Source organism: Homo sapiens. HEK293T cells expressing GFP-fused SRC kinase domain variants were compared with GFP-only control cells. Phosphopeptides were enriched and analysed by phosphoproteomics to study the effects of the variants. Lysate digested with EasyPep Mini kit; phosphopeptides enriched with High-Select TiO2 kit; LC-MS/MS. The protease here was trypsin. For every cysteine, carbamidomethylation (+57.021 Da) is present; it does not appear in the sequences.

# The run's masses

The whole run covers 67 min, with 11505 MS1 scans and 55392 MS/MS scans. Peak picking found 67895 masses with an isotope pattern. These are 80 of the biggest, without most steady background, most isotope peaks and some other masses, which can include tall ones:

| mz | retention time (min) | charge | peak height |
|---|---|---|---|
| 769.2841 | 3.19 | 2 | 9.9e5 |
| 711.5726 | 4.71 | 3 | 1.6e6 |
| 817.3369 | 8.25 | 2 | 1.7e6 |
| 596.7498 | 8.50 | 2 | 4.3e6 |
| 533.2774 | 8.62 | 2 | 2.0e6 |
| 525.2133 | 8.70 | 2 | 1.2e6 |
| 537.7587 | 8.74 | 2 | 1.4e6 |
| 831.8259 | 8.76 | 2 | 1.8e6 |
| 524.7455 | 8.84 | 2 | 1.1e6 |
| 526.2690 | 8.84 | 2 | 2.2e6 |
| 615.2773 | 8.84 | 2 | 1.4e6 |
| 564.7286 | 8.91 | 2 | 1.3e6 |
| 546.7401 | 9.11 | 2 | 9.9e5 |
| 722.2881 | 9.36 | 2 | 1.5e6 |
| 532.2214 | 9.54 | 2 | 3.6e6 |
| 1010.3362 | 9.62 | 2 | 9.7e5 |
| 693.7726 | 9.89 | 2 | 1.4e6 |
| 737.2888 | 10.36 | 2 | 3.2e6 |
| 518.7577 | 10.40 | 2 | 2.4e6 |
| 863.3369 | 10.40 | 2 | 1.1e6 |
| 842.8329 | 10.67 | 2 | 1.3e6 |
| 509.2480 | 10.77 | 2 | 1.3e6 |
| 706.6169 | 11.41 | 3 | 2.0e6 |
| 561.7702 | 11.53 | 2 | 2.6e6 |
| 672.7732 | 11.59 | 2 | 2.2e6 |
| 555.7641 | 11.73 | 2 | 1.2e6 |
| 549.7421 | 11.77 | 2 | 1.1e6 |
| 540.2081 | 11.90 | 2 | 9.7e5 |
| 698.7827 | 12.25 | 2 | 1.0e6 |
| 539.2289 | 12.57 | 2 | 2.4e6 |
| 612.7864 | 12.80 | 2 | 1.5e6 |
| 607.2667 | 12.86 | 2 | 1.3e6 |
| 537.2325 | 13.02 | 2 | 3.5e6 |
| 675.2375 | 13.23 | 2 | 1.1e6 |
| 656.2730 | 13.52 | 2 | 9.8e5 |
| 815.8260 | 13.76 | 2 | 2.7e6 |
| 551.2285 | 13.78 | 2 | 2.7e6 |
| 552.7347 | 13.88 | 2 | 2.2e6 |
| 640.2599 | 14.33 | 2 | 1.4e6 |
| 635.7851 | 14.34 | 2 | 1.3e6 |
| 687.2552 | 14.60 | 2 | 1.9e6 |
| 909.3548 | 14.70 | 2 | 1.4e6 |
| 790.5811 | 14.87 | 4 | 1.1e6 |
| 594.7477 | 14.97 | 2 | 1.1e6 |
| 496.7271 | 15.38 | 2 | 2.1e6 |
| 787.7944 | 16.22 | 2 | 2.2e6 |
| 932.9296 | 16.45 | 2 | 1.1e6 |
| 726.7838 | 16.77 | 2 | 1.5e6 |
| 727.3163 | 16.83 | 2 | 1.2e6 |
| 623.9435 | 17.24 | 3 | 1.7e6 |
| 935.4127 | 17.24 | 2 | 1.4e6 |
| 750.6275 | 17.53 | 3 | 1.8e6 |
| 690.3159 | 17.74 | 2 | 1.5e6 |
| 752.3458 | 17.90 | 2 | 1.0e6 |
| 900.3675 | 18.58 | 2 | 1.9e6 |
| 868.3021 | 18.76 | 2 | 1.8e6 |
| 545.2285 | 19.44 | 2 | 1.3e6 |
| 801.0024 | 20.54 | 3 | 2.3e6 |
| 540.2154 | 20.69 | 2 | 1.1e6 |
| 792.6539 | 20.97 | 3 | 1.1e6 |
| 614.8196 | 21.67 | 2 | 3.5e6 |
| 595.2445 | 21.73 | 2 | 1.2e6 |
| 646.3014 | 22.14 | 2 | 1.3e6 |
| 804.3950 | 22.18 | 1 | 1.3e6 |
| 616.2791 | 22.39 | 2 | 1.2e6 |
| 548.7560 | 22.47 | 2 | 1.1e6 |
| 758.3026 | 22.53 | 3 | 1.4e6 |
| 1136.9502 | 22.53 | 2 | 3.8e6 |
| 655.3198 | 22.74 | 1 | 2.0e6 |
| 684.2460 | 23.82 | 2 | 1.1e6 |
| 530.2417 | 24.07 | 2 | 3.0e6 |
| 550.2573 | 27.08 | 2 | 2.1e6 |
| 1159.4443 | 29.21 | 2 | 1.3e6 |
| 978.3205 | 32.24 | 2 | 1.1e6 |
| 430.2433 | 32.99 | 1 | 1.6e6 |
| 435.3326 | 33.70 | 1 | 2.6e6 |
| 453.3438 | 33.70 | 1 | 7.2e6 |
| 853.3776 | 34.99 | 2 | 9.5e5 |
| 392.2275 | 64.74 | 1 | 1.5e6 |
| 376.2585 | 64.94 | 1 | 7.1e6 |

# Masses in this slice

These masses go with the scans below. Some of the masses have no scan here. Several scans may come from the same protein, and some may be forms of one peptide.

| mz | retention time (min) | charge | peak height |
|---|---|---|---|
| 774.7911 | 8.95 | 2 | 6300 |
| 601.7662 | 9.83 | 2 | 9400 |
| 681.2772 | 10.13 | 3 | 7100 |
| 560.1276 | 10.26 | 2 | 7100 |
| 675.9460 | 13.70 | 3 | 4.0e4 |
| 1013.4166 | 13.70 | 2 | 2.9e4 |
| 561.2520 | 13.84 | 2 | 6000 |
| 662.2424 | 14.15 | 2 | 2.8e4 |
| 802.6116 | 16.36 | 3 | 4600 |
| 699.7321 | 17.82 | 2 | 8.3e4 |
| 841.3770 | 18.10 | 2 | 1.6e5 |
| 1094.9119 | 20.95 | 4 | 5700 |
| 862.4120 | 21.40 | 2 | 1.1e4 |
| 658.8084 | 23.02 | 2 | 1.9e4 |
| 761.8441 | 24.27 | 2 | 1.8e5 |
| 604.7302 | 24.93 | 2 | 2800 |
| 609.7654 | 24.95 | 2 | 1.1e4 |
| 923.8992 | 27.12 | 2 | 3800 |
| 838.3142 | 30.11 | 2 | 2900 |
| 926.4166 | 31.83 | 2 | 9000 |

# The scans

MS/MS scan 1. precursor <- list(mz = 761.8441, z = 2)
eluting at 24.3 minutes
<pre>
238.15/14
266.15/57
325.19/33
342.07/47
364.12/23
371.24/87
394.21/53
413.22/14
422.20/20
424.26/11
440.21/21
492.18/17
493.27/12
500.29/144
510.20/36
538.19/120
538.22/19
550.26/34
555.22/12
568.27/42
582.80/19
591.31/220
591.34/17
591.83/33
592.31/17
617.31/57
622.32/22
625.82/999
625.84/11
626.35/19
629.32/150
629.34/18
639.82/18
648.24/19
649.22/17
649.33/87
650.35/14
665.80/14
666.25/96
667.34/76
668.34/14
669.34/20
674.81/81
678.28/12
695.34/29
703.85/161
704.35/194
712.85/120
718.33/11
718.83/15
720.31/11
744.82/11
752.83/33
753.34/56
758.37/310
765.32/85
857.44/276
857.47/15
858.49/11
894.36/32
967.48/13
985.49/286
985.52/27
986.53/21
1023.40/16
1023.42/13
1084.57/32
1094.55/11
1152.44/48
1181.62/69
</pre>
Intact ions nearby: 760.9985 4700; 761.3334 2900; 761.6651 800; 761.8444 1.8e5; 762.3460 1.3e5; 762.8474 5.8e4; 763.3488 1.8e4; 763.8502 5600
Rank 1: SSS(+79.97)PVQVEEEPVR
Match confidence: 99%
Source protein: Phosphatase and actin regulator 4 (PHACTR4, Q8IZ21)
What each peak is: internal-PVQ at 325.19, b3 at 342.07, internal-S(+79.97)PV at 364.12, y3 at 371.24, internal-PVQV at 424.26, b5-H3PO4 at 440.21, internal-S(+79.97)PVQ at 492.18, y4 at 500.29, a5 at 510.20, b5 at 538.19, b6-H3PO4 at 568.27, y10-NH3(2+) at 582.80, y10(2+) at 591.31, y11-H3PO4(2+) at 625.82, y5 at 629.32, b6-H2O at 648.24, b6-NH3 at 649.22, y11-H2O(2+) at 665.80, b6 at 666.25, b7-H3PO4 at 667.34, y12-H3PO4(2+) at 669.34, y11(2+) at 674.81, prec-H3PO4(2+) at 712.85, y12(2+) at 718.33, y12(2+) isotope at 718.83, prec-H2O(2+) at 752.83, prec-NH3(2+) at 753.34, y6 at 758.37, b7 at 765.32, y7 at 857.44, b8 at 894.36, y8-H2O at 967.48, y8 at 985.49, b9 at 1023.40, y9 at 1084.57, b10 at 1152.44, y10 at 1181.62

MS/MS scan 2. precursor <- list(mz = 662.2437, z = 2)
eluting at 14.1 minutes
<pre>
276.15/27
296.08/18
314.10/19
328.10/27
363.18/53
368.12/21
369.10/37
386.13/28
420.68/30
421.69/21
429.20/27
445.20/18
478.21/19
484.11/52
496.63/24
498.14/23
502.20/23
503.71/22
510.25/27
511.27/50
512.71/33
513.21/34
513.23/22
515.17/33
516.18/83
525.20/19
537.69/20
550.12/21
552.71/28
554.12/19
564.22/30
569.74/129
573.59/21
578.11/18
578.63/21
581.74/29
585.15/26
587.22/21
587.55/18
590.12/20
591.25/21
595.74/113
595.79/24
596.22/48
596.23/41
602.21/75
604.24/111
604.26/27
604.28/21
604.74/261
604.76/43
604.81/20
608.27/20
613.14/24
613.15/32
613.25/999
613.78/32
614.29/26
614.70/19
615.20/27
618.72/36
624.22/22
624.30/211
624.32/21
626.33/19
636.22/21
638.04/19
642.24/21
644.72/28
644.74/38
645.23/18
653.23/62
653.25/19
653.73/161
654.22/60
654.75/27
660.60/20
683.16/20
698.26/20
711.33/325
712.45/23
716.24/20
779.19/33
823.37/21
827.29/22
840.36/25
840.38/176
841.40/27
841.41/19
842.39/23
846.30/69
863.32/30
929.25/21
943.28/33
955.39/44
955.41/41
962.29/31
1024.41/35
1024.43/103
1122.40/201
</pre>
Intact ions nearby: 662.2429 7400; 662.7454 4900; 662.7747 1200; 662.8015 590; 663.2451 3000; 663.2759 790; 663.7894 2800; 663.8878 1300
Rank 1: SNS(+79.97)DESNFSEK
Match confidence: 99%
Source protein: B-cell lymphoma/leukemia 10 (BCL10, O95999)
What each peak is: y2 at 276.15, y3 at 363.18, b4-H3PO4 at 386.13, y7(2+) at 420.68, y8(2+) at 478.21, b4 at 484.11, y4 at 510.25, y9-H3PO4(2+) at 512.71, y9-H3PO4(2+) isotope at 513.21, b5-H3PO4 at 515.17, y10-H3PO4(2+) at 569.74, b6-H3PO4 at 602.21, b5 at 613.15, prec-H3PO4(2+) at 613.25, y10(2+) at 618.72, y5 at 624.30, prec-H2O(2+) at 653.23, prec-NH3(2+) at 653.73, b6-NH3 at 683.16, y6 at 711.33, b7-H3PO4 at 716.24, y7 at 840.38, b8-H3PO4 at 863.32, b8-H2O at 943.28, y8 at 955.39, y9-H3PO4 at 1024.43, y9 at 1122.40

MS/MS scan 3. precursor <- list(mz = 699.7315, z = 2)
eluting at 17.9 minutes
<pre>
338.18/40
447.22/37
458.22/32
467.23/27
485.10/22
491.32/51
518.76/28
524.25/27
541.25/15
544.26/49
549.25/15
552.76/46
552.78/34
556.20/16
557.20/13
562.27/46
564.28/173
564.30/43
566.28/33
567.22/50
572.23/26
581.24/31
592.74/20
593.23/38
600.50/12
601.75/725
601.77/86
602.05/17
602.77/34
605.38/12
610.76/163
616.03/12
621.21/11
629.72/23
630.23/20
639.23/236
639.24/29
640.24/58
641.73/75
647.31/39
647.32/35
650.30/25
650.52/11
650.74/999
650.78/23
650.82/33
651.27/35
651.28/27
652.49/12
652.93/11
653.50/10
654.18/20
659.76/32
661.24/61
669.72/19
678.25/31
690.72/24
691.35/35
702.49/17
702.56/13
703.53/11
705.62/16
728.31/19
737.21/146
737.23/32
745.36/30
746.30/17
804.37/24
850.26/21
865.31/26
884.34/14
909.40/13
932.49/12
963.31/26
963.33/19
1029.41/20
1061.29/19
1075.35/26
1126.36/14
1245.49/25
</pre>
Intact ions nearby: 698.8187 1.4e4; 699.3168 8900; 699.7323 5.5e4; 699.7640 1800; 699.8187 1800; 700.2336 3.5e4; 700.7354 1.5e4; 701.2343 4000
Rank 1: S(+79.97)RSY(+79.97)T(+79.97)PEYR
Match confidence: 50%
Other candidates: S(+79.97)RS(+79.97)YT(+79.97)PEYR (prob. 15%)
Localization is not certain.
Source protein: Transformer-2 protein homolog alpha (TRA2A, Q13595), if the peptide is right
What each peak is under the best match: y2 at 338.18, y3 at 467.23, y4 at 564.28, y5-H3PO4 at 647.32, prec-H3PO4(2+) at 650.74, prec-H2O(2+) at 690.72, b5-H3PO4 at 737.21, b7-H3PO4 at 963.31, b7 at 1061.29, y7 at 1075.35, b8-H3PO4 at 1126.36

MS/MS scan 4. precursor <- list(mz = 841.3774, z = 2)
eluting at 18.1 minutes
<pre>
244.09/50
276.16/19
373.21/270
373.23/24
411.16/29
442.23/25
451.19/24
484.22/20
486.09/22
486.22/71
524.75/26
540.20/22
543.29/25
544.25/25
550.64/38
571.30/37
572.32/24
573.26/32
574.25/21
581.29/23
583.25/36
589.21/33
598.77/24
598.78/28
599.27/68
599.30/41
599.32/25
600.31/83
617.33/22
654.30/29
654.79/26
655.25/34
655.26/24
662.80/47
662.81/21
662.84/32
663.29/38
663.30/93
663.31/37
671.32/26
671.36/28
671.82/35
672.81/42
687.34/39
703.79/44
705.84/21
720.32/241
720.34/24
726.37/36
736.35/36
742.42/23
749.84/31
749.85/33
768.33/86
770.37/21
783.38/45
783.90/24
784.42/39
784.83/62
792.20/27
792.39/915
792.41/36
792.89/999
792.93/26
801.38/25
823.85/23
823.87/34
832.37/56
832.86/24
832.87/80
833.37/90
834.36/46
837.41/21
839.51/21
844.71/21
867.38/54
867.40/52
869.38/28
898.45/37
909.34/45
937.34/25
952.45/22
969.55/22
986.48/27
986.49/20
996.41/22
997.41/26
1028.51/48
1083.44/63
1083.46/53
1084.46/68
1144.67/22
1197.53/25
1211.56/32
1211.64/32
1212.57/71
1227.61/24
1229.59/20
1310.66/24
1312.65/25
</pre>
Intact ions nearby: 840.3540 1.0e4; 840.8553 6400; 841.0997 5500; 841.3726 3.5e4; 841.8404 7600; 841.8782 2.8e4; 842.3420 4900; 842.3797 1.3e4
Rank 1: LEDQLSEGRNS(+79.97)PEK
Match confidence: 99%
Source protein: Zinc finger protein 318 (ZNF318, Q5VUA4)
What each peak is: y3 at 373.21, y4-H3PO4 at 442.23, b4 at 486.22, y4 at 540.20, b5-H2O at 581.29, y10(2+) at 598.77, b5 at 599.30, y11(2+) at 662.80, y12-H3PO4(2+) at 671.32, y12-H3PO4(2+) isotope at 671.82, b12(2+) at 703.79, y12(2+) at 720.32, b13(2+) at 768.33, y13(2+) at 784.83, prec-H3PO4(2+) at 792.39, prec-H3PO4(2+) isotope at 792.89, prec-H2O(2+) at 832.37, prec-NH3(2+) at 832.86, prec-H2O(2+) isotope at 832.87, prec-H2O(2+) 2nd isotope at 833.37, y7 at 867.38, y8-H3PO4 at 898.45, y8 at 996.41, y8 isotope at 997.41, b9 at 1028.51, y9 at 1083.44, b11-H3PO4 at 1211.56

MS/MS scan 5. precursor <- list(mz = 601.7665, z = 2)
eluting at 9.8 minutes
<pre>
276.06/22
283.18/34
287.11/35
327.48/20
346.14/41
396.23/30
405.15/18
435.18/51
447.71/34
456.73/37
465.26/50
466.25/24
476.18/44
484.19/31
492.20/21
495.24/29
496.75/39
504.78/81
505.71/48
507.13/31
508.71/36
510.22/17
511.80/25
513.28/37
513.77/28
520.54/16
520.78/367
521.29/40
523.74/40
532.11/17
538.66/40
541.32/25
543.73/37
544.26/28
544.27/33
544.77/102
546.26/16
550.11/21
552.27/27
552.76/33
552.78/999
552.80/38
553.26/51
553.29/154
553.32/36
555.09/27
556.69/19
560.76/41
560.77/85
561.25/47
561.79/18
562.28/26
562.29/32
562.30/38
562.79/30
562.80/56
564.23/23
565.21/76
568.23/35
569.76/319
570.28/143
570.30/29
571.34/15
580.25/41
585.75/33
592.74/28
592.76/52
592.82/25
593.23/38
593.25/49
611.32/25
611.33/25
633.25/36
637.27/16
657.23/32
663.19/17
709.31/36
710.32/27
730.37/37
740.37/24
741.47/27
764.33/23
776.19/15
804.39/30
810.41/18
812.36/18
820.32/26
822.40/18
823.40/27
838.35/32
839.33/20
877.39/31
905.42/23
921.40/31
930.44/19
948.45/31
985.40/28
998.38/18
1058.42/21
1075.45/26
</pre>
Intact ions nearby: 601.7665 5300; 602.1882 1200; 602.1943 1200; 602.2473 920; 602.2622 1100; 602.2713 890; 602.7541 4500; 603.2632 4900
Rank 1: RGS(+79.97)LSQEM(+15.99)AK
Match confidence: 70%
Other candidates: RGSLS(+79.97)QEM(+15.99)AK (prob. 25%)
Localization is not certain.
Source protein: Biorientation of chromosomes in cell division protein 1-like 1 (BOD1L1, Q8NFC6)
What each peak is under the best match: b6-H2O(2+) at 346.14, b4-H3PO4 at 396.23, internal-QEM(+15.99)A at 476.18, b8-H2O(2+) at 484.19, prec-H3PO4(2+) at 552.78, prec-CH4SO(2+) at 569.76, prec-H2O(2+) at 592.76, prec-NH3(2+) at 593.25, b6-H3PO4 at 611.33, b6 at 709.31, b7-H3PO4 at 740.37, y7-H2O at 804.39, b7-H2O at 820.32, y7 at 822.40, b7 at 838.35, y9-H3PO4 at 948.45, b8 at 985.40

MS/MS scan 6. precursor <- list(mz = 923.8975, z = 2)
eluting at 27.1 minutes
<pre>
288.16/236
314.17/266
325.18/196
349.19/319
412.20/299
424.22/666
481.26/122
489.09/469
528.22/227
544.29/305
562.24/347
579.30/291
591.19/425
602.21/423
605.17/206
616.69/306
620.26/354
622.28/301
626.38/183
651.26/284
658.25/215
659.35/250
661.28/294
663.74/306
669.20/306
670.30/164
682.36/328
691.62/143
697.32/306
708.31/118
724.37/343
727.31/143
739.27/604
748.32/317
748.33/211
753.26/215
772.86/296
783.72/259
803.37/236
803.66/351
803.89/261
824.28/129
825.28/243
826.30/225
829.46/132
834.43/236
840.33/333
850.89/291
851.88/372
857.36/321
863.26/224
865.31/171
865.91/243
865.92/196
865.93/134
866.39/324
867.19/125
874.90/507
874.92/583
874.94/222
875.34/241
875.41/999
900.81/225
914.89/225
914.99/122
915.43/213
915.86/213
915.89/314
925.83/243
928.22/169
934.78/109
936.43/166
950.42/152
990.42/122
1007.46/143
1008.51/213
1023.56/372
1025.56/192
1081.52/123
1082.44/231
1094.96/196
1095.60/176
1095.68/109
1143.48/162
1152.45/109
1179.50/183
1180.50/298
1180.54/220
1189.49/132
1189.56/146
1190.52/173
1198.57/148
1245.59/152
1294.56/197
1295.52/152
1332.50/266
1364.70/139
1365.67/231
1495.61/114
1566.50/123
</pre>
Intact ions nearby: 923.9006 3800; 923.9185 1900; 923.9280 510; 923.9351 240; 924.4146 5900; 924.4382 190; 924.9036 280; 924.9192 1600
Rank 1: (-17.03)-QQIAEDPELTHSSS(+79.97)NK
Match confidence: 30%
Other candidates: (-17.03)-QQIAEDPELTHSS(+79.97)SNK (prob. 30%); (-17.03)-QQIAEDPELTHS(+79.97)SSNK (prob. 25%)
Localization is not certain.
Source protein: Ras-related protein Rab-23 (RAB23, Q9ULC3)
What each peak is under the best match: a3 at 325.18, b4 at 424.22, y5 at 602.21, b6-NH3 at 651.26, y6 at 739.27, b7-NH3 at 748.32, y7 at 840.33, prec-H3PO4(2+) at 874.90, prec-H2O(2+) at 914.89, b9 at 1007.46, y10-H3PO4 at 1081.52, y9 at 1082.44, y10 at 1179.50, b11 at 1245.59

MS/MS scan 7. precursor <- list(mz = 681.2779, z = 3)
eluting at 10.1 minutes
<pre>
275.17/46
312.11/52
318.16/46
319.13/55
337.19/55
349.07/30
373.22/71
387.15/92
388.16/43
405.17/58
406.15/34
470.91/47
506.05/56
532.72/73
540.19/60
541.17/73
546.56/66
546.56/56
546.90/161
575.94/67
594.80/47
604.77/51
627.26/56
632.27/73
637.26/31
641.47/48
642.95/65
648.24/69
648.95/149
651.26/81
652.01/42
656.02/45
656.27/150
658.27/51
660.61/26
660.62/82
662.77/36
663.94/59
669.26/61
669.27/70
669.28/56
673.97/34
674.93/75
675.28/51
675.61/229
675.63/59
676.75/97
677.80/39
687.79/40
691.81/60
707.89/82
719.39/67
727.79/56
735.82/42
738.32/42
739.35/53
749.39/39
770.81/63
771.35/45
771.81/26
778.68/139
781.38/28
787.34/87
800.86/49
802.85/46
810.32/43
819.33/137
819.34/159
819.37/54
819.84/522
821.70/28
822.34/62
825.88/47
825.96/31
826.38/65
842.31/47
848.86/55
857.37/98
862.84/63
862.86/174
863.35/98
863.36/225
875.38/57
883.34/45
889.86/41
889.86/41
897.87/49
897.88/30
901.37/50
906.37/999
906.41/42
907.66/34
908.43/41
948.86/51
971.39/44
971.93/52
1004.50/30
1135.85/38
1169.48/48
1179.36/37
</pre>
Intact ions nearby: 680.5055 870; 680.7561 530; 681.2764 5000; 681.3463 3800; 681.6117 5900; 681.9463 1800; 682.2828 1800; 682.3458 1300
Rank 1: TESSPSEASQHSM(+15.99)QS(+79.97)PQK
Match confidence: 80%
Other candidates: TESSPSEASQHS(+79.97)M(+15.99)QSPQK (prob. 5%)
Localization is not certain.
Source protein: Sex comb on midleg-like protein 2 (SCML2, Q9UQR0)
What each peak is under the best match: y2 at 275.17, b4-H2O at 387.15, b4 at 405.17, y10(2+) at 627.26, y11(2+) at 662.77, prec-H2O(3+) at 675.28, prec-NH3(3+) at 675.61, y13(2+) at 770.81, y14-CH4SO(2+) at 787.34, y14-H2O(2+) at 810.32, y14(2+) at 819.33, y16-H3PO4(2+) at 857.37, y15(2+) at 862.86, y15(2+) isotope at 863.36, y7-H2O at 883.34, y16-NH3(2+) at 897.87, y16(2+) at 906.37

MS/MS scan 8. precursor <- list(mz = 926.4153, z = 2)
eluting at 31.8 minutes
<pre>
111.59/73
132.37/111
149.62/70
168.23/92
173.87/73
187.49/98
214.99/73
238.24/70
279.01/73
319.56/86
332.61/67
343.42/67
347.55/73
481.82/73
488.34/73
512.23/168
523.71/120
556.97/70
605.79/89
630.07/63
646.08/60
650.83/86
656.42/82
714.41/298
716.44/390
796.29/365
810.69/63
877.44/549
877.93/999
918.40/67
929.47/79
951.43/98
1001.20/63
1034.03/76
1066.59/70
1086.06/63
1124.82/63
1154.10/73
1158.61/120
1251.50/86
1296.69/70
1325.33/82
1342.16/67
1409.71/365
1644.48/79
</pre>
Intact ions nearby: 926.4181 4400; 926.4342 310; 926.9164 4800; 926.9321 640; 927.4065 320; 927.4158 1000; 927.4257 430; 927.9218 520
Rank 1: unknown

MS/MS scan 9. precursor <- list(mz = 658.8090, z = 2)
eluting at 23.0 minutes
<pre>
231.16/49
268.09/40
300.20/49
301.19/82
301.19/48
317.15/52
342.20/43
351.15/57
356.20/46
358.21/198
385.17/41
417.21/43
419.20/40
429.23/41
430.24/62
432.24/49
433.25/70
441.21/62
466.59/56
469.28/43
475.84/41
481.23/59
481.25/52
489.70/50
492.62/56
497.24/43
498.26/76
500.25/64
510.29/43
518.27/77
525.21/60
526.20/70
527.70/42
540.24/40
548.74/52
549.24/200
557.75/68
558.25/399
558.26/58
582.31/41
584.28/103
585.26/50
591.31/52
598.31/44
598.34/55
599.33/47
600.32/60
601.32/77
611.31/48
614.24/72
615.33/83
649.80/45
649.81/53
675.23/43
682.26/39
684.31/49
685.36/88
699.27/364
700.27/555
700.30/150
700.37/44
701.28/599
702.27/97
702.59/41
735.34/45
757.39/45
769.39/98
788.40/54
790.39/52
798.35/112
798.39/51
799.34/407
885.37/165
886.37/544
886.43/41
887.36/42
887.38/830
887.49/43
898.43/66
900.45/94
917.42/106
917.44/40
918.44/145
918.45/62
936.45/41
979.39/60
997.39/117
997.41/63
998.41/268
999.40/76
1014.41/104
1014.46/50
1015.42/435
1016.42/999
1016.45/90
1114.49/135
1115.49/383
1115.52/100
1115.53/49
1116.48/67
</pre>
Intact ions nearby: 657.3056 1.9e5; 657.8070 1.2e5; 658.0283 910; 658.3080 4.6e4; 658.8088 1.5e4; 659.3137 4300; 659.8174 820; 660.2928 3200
Rank 1: SNKGEEGGAGEPGK
Match confidence: 60%
Source protein: Collagen alpha-1(XIX) chain (COL19A1, Q14993), if the peptide is right
What each peak is: y3 at 301.19, b12-NH3(2+) at 548.74, y12(2+) at 558.26, prec-H2O(2+) at 649.80, b10 at 887.38, b11-H2O at 998.41, b11-NH3 at 999.40, b11 at 1016.42, y12 at 1115.53

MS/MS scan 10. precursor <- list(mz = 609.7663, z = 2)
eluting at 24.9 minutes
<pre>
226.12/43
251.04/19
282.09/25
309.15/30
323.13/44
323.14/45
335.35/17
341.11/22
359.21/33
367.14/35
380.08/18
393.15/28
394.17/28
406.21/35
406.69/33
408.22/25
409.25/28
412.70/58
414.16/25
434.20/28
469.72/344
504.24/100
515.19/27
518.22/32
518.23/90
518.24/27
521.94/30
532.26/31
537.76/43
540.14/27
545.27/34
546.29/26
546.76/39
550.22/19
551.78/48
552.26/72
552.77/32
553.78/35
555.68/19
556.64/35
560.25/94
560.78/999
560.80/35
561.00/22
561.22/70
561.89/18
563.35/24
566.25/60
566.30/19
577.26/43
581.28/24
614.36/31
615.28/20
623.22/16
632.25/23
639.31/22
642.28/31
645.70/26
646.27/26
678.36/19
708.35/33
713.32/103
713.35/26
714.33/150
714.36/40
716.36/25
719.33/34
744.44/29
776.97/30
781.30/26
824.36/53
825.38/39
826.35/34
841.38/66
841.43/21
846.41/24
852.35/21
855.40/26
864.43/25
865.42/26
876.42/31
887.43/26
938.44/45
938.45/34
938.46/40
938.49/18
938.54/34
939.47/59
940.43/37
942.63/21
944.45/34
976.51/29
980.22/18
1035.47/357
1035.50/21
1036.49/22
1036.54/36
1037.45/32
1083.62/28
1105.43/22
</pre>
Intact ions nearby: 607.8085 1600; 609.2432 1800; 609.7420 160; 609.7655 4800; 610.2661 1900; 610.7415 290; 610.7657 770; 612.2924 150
Rank 1: LS(+79.97)PQACSFTK
Match confidence: 90%
Source protein: Zinc finger protein 318 (ZNF318, Q5VUA4)
What each peak is: b4-H3PO4 at 408.22, y8(2+) at 469.72, y9-H3PO4(2+) at 504.24, prec-H3PO4(2+) at 560.78, y5 at 642.28, y6 at 713.32, y7-NH3 at 824.36, y7 at 841.38, y8 at 938.44, y9 at 1105.43

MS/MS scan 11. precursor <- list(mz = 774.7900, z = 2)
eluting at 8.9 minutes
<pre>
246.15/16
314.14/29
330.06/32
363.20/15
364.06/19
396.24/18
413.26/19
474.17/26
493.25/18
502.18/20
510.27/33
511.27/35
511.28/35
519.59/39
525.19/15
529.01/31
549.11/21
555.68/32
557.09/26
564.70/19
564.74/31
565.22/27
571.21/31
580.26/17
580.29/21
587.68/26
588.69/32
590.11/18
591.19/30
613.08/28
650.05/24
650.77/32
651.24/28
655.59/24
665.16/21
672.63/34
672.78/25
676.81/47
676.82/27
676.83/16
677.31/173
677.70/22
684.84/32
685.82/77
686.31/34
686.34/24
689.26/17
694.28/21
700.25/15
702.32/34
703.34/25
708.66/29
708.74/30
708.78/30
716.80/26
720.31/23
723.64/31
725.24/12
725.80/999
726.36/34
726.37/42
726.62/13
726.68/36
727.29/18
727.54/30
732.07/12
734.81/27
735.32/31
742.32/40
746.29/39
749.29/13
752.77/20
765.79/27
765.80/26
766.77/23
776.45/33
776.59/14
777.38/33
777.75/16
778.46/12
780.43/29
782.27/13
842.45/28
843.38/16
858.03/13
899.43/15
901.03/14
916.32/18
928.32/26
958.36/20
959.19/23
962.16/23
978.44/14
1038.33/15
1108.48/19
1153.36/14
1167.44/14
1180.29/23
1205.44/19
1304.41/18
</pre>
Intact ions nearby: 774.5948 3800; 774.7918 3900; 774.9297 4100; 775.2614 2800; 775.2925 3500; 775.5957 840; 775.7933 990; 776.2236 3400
Rank 1: (-17.03)-QRKDS(+79.97)AS(+79.97)EEEAR
Match confidence: 90%
Source protein: Cell growth-regulating nucleolar protein (LYAR, Q9NX58)
What each peak is: y2 at 246.15, b3 at 396.24, b4-H2O at 493.25, b4 at 511.27, b5-H3PO4 at 580.29, y6-H3PO4 at 702.32, prec-H3PO4(2+) at 725.80, b6 at 749.29, prec-H2O(2+) at 765.79, y6-H2O at 782.27, b7 at 916.32, y8 at 1038.33, y9 at 1153.36, b10-H3PO4 at 1205.44

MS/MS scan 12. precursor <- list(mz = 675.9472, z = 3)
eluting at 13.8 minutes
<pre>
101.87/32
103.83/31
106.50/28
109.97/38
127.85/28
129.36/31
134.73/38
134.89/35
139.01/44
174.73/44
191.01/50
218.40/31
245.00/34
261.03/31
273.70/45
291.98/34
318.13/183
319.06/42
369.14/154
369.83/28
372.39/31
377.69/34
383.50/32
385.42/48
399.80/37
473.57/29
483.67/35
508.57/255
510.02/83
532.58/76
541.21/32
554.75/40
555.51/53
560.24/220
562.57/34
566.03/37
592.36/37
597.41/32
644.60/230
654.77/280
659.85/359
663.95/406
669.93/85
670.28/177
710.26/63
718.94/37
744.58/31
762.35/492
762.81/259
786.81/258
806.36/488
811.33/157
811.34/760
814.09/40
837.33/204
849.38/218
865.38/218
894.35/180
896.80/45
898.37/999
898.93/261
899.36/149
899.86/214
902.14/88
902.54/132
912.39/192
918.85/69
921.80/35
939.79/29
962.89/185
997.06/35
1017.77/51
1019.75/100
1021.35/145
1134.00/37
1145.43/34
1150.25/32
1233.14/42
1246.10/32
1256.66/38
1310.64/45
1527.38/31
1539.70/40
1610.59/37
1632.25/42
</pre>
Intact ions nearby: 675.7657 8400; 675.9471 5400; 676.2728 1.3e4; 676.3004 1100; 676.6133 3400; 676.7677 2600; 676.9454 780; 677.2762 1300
Rank 1: TESSPSEASQHSMQS(+79.97)PQK
Match confidence: 85%
Source protein: Sex comb on midleg-like protein 2 (SCML2, Q9UQR0)
What each peak is: b3 at 318.13, y11(2+) at 654.77, prec-H2O(3+) at 669.93, y14-H3PO4(2+) at 762.35, y13(2+) at 762.81, y14(2+) at 811.34, y16-H3PO4(2+) at 849.38, y16(2+) at 898.37, y17(2+) at 962.89

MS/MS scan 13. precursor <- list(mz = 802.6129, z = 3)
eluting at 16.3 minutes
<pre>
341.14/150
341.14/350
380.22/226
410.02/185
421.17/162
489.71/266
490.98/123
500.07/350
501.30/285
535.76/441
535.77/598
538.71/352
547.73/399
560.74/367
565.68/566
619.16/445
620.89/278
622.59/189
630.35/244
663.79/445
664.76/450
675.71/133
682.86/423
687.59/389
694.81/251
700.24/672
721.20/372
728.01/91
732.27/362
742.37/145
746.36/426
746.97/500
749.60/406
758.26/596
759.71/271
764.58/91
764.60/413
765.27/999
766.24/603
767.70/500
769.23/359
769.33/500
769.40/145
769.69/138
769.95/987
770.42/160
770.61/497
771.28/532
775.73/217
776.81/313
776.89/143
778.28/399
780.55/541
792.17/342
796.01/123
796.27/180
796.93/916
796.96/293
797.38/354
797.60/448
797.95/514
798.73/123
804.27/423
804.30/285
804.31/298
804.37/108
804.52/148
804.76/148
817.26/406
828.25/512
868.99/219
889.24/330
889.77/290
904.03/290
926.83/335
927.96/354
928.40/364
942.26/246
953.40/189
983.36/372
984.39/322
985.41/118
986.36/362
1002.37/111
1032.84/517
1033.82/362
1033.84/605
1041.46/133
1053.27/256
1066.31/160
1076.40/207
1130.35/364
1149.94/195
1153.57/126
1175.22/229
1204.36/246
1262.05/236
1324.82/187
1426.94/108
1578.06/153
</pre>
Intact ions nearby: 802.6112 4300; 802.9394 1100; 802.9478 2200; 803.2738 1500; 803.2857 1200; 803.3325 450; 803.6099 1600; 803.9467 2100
Rank 1: no confident match

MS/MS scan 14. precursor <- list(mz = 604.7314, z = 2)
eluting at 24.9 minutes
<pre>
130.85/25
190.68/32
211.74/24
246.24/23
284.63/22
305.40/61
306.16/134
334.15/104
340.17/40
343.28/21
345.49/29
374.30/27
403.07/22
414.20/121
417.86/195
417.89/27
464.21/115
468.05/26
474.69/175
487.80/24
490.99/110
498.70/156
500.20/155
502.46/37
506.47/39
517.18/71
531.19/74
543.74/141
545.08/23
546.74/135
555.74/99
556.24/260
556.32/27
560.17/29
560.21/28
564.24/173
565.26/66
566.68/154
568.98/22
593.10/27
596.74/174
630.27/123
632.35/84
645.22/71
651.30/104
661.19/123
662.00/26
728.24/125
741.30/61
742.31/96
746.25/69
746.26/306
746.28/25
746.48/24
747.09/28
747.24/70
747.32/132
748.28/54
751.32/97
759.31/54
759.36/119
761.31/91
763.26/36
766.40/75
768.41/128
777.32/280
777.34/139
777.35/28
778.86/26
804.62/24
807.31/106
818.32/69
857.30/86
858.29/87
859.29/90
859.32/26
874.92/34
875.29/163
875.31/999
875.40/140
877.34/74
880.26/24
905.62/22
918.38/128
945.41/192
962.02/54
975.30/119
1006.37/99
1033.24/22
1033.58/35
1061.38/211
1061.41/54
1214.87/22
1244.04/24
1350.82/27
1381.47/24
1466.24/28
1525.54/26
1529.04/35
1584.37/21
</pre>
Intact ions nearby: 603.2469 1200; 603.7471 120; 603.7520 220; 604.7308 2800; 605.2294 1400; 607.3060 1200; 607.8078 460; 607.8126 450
Rank 1: FWETDESS(+79.97)K
Match confidence: 60%
Other candidates: FWETDES(+79.97)SK (prob. 35%)
Localization is not certain.
Source protein: Pumilio homolog 1 (PUM1, Q14671)
What each peak is under the best match: a2 at 306.16, b2 at 334.15, y8(2+) at 531.19, prec-H3PO4(2+) at 555.74, b4 at 564.24, y5 at 645.22, y6-H2O at 728.24, y6 at 746.26, y7-H3PO4 at 777.32, y7-H2O at 857.30, y7-NH3 at 858.29, y7-NH3 isotope at 859.29, y7 at 875.31, b7-H2O at 877.34, y8 at 1061.38

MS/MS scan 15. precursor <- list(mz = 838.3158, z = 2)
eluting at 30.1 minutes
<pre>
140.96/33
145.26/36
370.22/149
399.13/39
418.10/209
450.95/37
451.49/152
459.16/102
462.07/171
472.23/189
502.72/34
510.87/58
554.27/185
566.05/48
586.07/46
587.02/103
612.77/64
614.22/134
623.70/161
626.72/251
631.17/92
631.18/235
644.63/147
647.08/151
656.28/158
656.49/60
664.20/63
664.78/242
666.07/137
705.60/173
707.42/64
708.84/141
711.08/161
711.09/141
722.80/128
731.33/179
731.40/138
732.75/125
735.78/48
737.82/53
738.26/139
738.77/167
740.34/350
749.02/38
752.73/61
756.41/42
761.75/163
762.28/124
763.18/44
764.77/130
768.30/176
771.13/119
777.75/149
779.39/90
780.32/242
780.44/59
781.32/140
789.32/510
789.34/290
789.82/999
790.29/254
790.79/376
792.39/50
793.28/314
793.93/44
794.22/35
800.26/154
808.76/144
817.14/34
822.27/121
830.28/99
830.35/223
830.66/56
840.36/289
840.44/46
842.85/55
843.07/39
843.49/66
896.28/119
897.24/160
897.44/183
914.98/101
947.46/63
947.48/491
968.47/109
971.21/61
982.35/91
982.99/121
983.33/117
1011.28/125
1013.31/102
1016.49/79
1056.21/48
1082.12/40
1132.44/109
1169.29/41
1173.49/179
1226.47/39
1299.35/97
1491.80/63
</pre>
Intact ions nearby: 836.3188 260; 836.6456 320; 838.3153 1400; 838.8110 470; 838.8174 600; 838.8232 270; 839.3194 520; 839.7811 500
Rank 1: YS(+79.97)SSGS(+79.97)PANSFHFK
Match confidence: 25%
Other candidates: Y(+79.97)SSSGS(+79.97)PANSFHFK (prob. 25%); YSS(+79.97)SGS(+79.97)PANSFHFK (prob. 20%); YSSS(+79.97)GS(+79.97)PANSFHFK (prob. 10%)
Localization is not certain.
Source protein: Eukaryotic elongation factor 2 kinase (EEF2K, O00418), if the peptide is right
What each peak is under the best match: b3 at 418.10, b6-H3PO4 at 631.18, y12-NH3(2+) at 664.78, y6 at 779.39, prec-H3PO4(2+) at 789.32, b8 at 897.24, y8 at 947.48, b9 at 1011.28, y9-H3PO4 at 1016.49

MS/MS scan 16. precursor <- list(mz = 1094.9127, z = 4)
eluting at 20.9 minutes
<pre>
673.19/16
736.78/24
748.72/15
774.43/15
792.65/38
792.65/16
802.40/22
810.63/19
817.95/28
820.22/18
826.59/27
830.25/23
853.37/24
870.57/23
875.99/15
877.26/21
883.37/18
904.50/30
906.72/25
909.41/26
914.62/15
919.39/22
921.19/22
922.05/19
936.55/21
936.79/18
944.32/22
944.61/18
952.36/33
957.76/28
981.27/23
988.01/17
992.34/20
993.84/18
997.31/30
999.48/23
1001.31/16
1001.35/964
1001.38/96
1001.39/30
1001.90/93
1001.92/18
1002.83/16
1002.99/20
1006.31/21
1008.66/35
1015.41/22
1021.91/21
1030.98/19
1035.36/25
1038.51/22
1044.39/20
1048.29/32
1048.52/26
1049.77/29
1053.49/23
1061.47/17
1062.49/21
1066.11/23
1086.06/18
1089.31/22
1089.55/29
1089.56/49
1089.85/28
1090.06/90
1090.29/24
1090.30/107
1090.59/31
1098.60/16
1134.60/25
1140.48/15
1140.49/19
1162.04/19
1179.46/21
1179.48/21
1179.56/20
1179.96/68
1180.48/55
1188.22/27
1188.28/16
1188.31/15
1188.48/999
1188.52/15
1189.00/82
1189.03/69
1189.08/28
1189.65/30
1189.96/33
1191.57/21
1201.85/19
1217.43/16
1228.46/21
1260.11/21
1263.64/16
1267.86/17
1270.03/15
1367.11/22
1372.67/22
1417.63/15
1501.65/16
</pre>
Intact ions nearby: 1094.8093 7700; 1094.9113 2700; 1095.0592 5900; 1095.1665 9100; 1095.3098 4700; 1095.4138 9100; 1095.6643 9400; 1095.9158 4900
Rank 1: unidentified

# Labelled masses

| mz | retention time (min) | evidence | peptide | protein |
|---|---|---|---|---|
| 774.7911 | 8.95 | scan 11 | (-17.03)-QRKDS(+79.97)AS(+79.97)EEEAR | LYAR |
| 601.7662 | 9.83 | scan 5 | RGS(+79.97)LSQEM(+15.99)AK (site uncertain) | BOD1L1 |
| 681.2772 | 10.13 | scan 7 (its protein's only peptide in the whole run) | TESSPSEASQHSM(+15.99)QS(+79.97)PQK (site uncertain) | SCML2 (rests on one peptide) |
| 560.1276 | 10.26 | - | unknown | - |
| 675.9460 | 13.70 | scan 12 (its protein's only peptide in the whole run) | TESSPSEASQHSMQS(+79.97)PQK | SCML2 (rests on one peptide) |
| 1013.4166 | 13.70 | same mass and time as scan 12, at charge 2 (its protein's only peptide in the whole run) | TESSPSEASQHSMQS(+79.97)PQK | SCML2 (rests on one peptide) |
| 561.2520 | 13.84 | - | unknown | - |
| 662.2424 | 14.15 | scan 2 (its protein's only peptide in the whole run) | SNS(+79.97)DESNFSEK | BCL10 (rests on one peptide) |
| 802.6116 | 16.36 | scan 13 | unknown | - |
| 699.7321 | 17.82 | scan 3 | S(+79.97)RSY(+79.97)T(+79.97)PEYR (uncertain) | TRA2A, if the peptide is right |
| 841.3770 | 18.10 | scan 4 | LEDQLSEGRNS(+79.97)PEK | ZNF318 |
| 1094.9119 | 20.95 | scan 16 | unknown | - |
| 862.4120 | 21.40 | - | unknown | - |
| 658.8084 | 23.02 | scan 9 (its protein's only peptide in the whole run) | SNKGEEGGAGEPGK (uncertain) | COL19A1, if the peptide is right (rests on one peptide) |
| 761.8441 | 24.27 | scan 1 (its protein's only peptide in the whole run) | SSS(+79.97)PVQVEEEPVR | PHACTR4 (rests on one peptide) |
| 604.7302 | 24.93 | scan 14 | FWETDESS(+79.97)K (site uncertain) | PUM1 |
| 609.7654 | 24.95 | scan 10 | LS(+79.97)PQACSFTK | ZNF318 |
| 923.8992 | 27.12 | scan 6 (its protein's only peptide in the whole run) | (-17.03)-QQIAEDPELTHSSS(+79.97)NK (site uncertain) | RAB23 (rests on one peptide) |
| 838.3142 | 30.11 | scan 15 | YS(+79.97)SSGS(+79.97)PANSFHFK (only a guess) | EEF2K, if the peptide is right |
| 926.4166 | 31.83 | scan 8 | unknown | - |

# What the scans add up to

- Scans 4 and 10: 2 peptides of Zinc finger protein 318 (ZNF318, Q5VUA4). These scans cover residues 1233-1246 and 1855-1864 of its 2279 residues.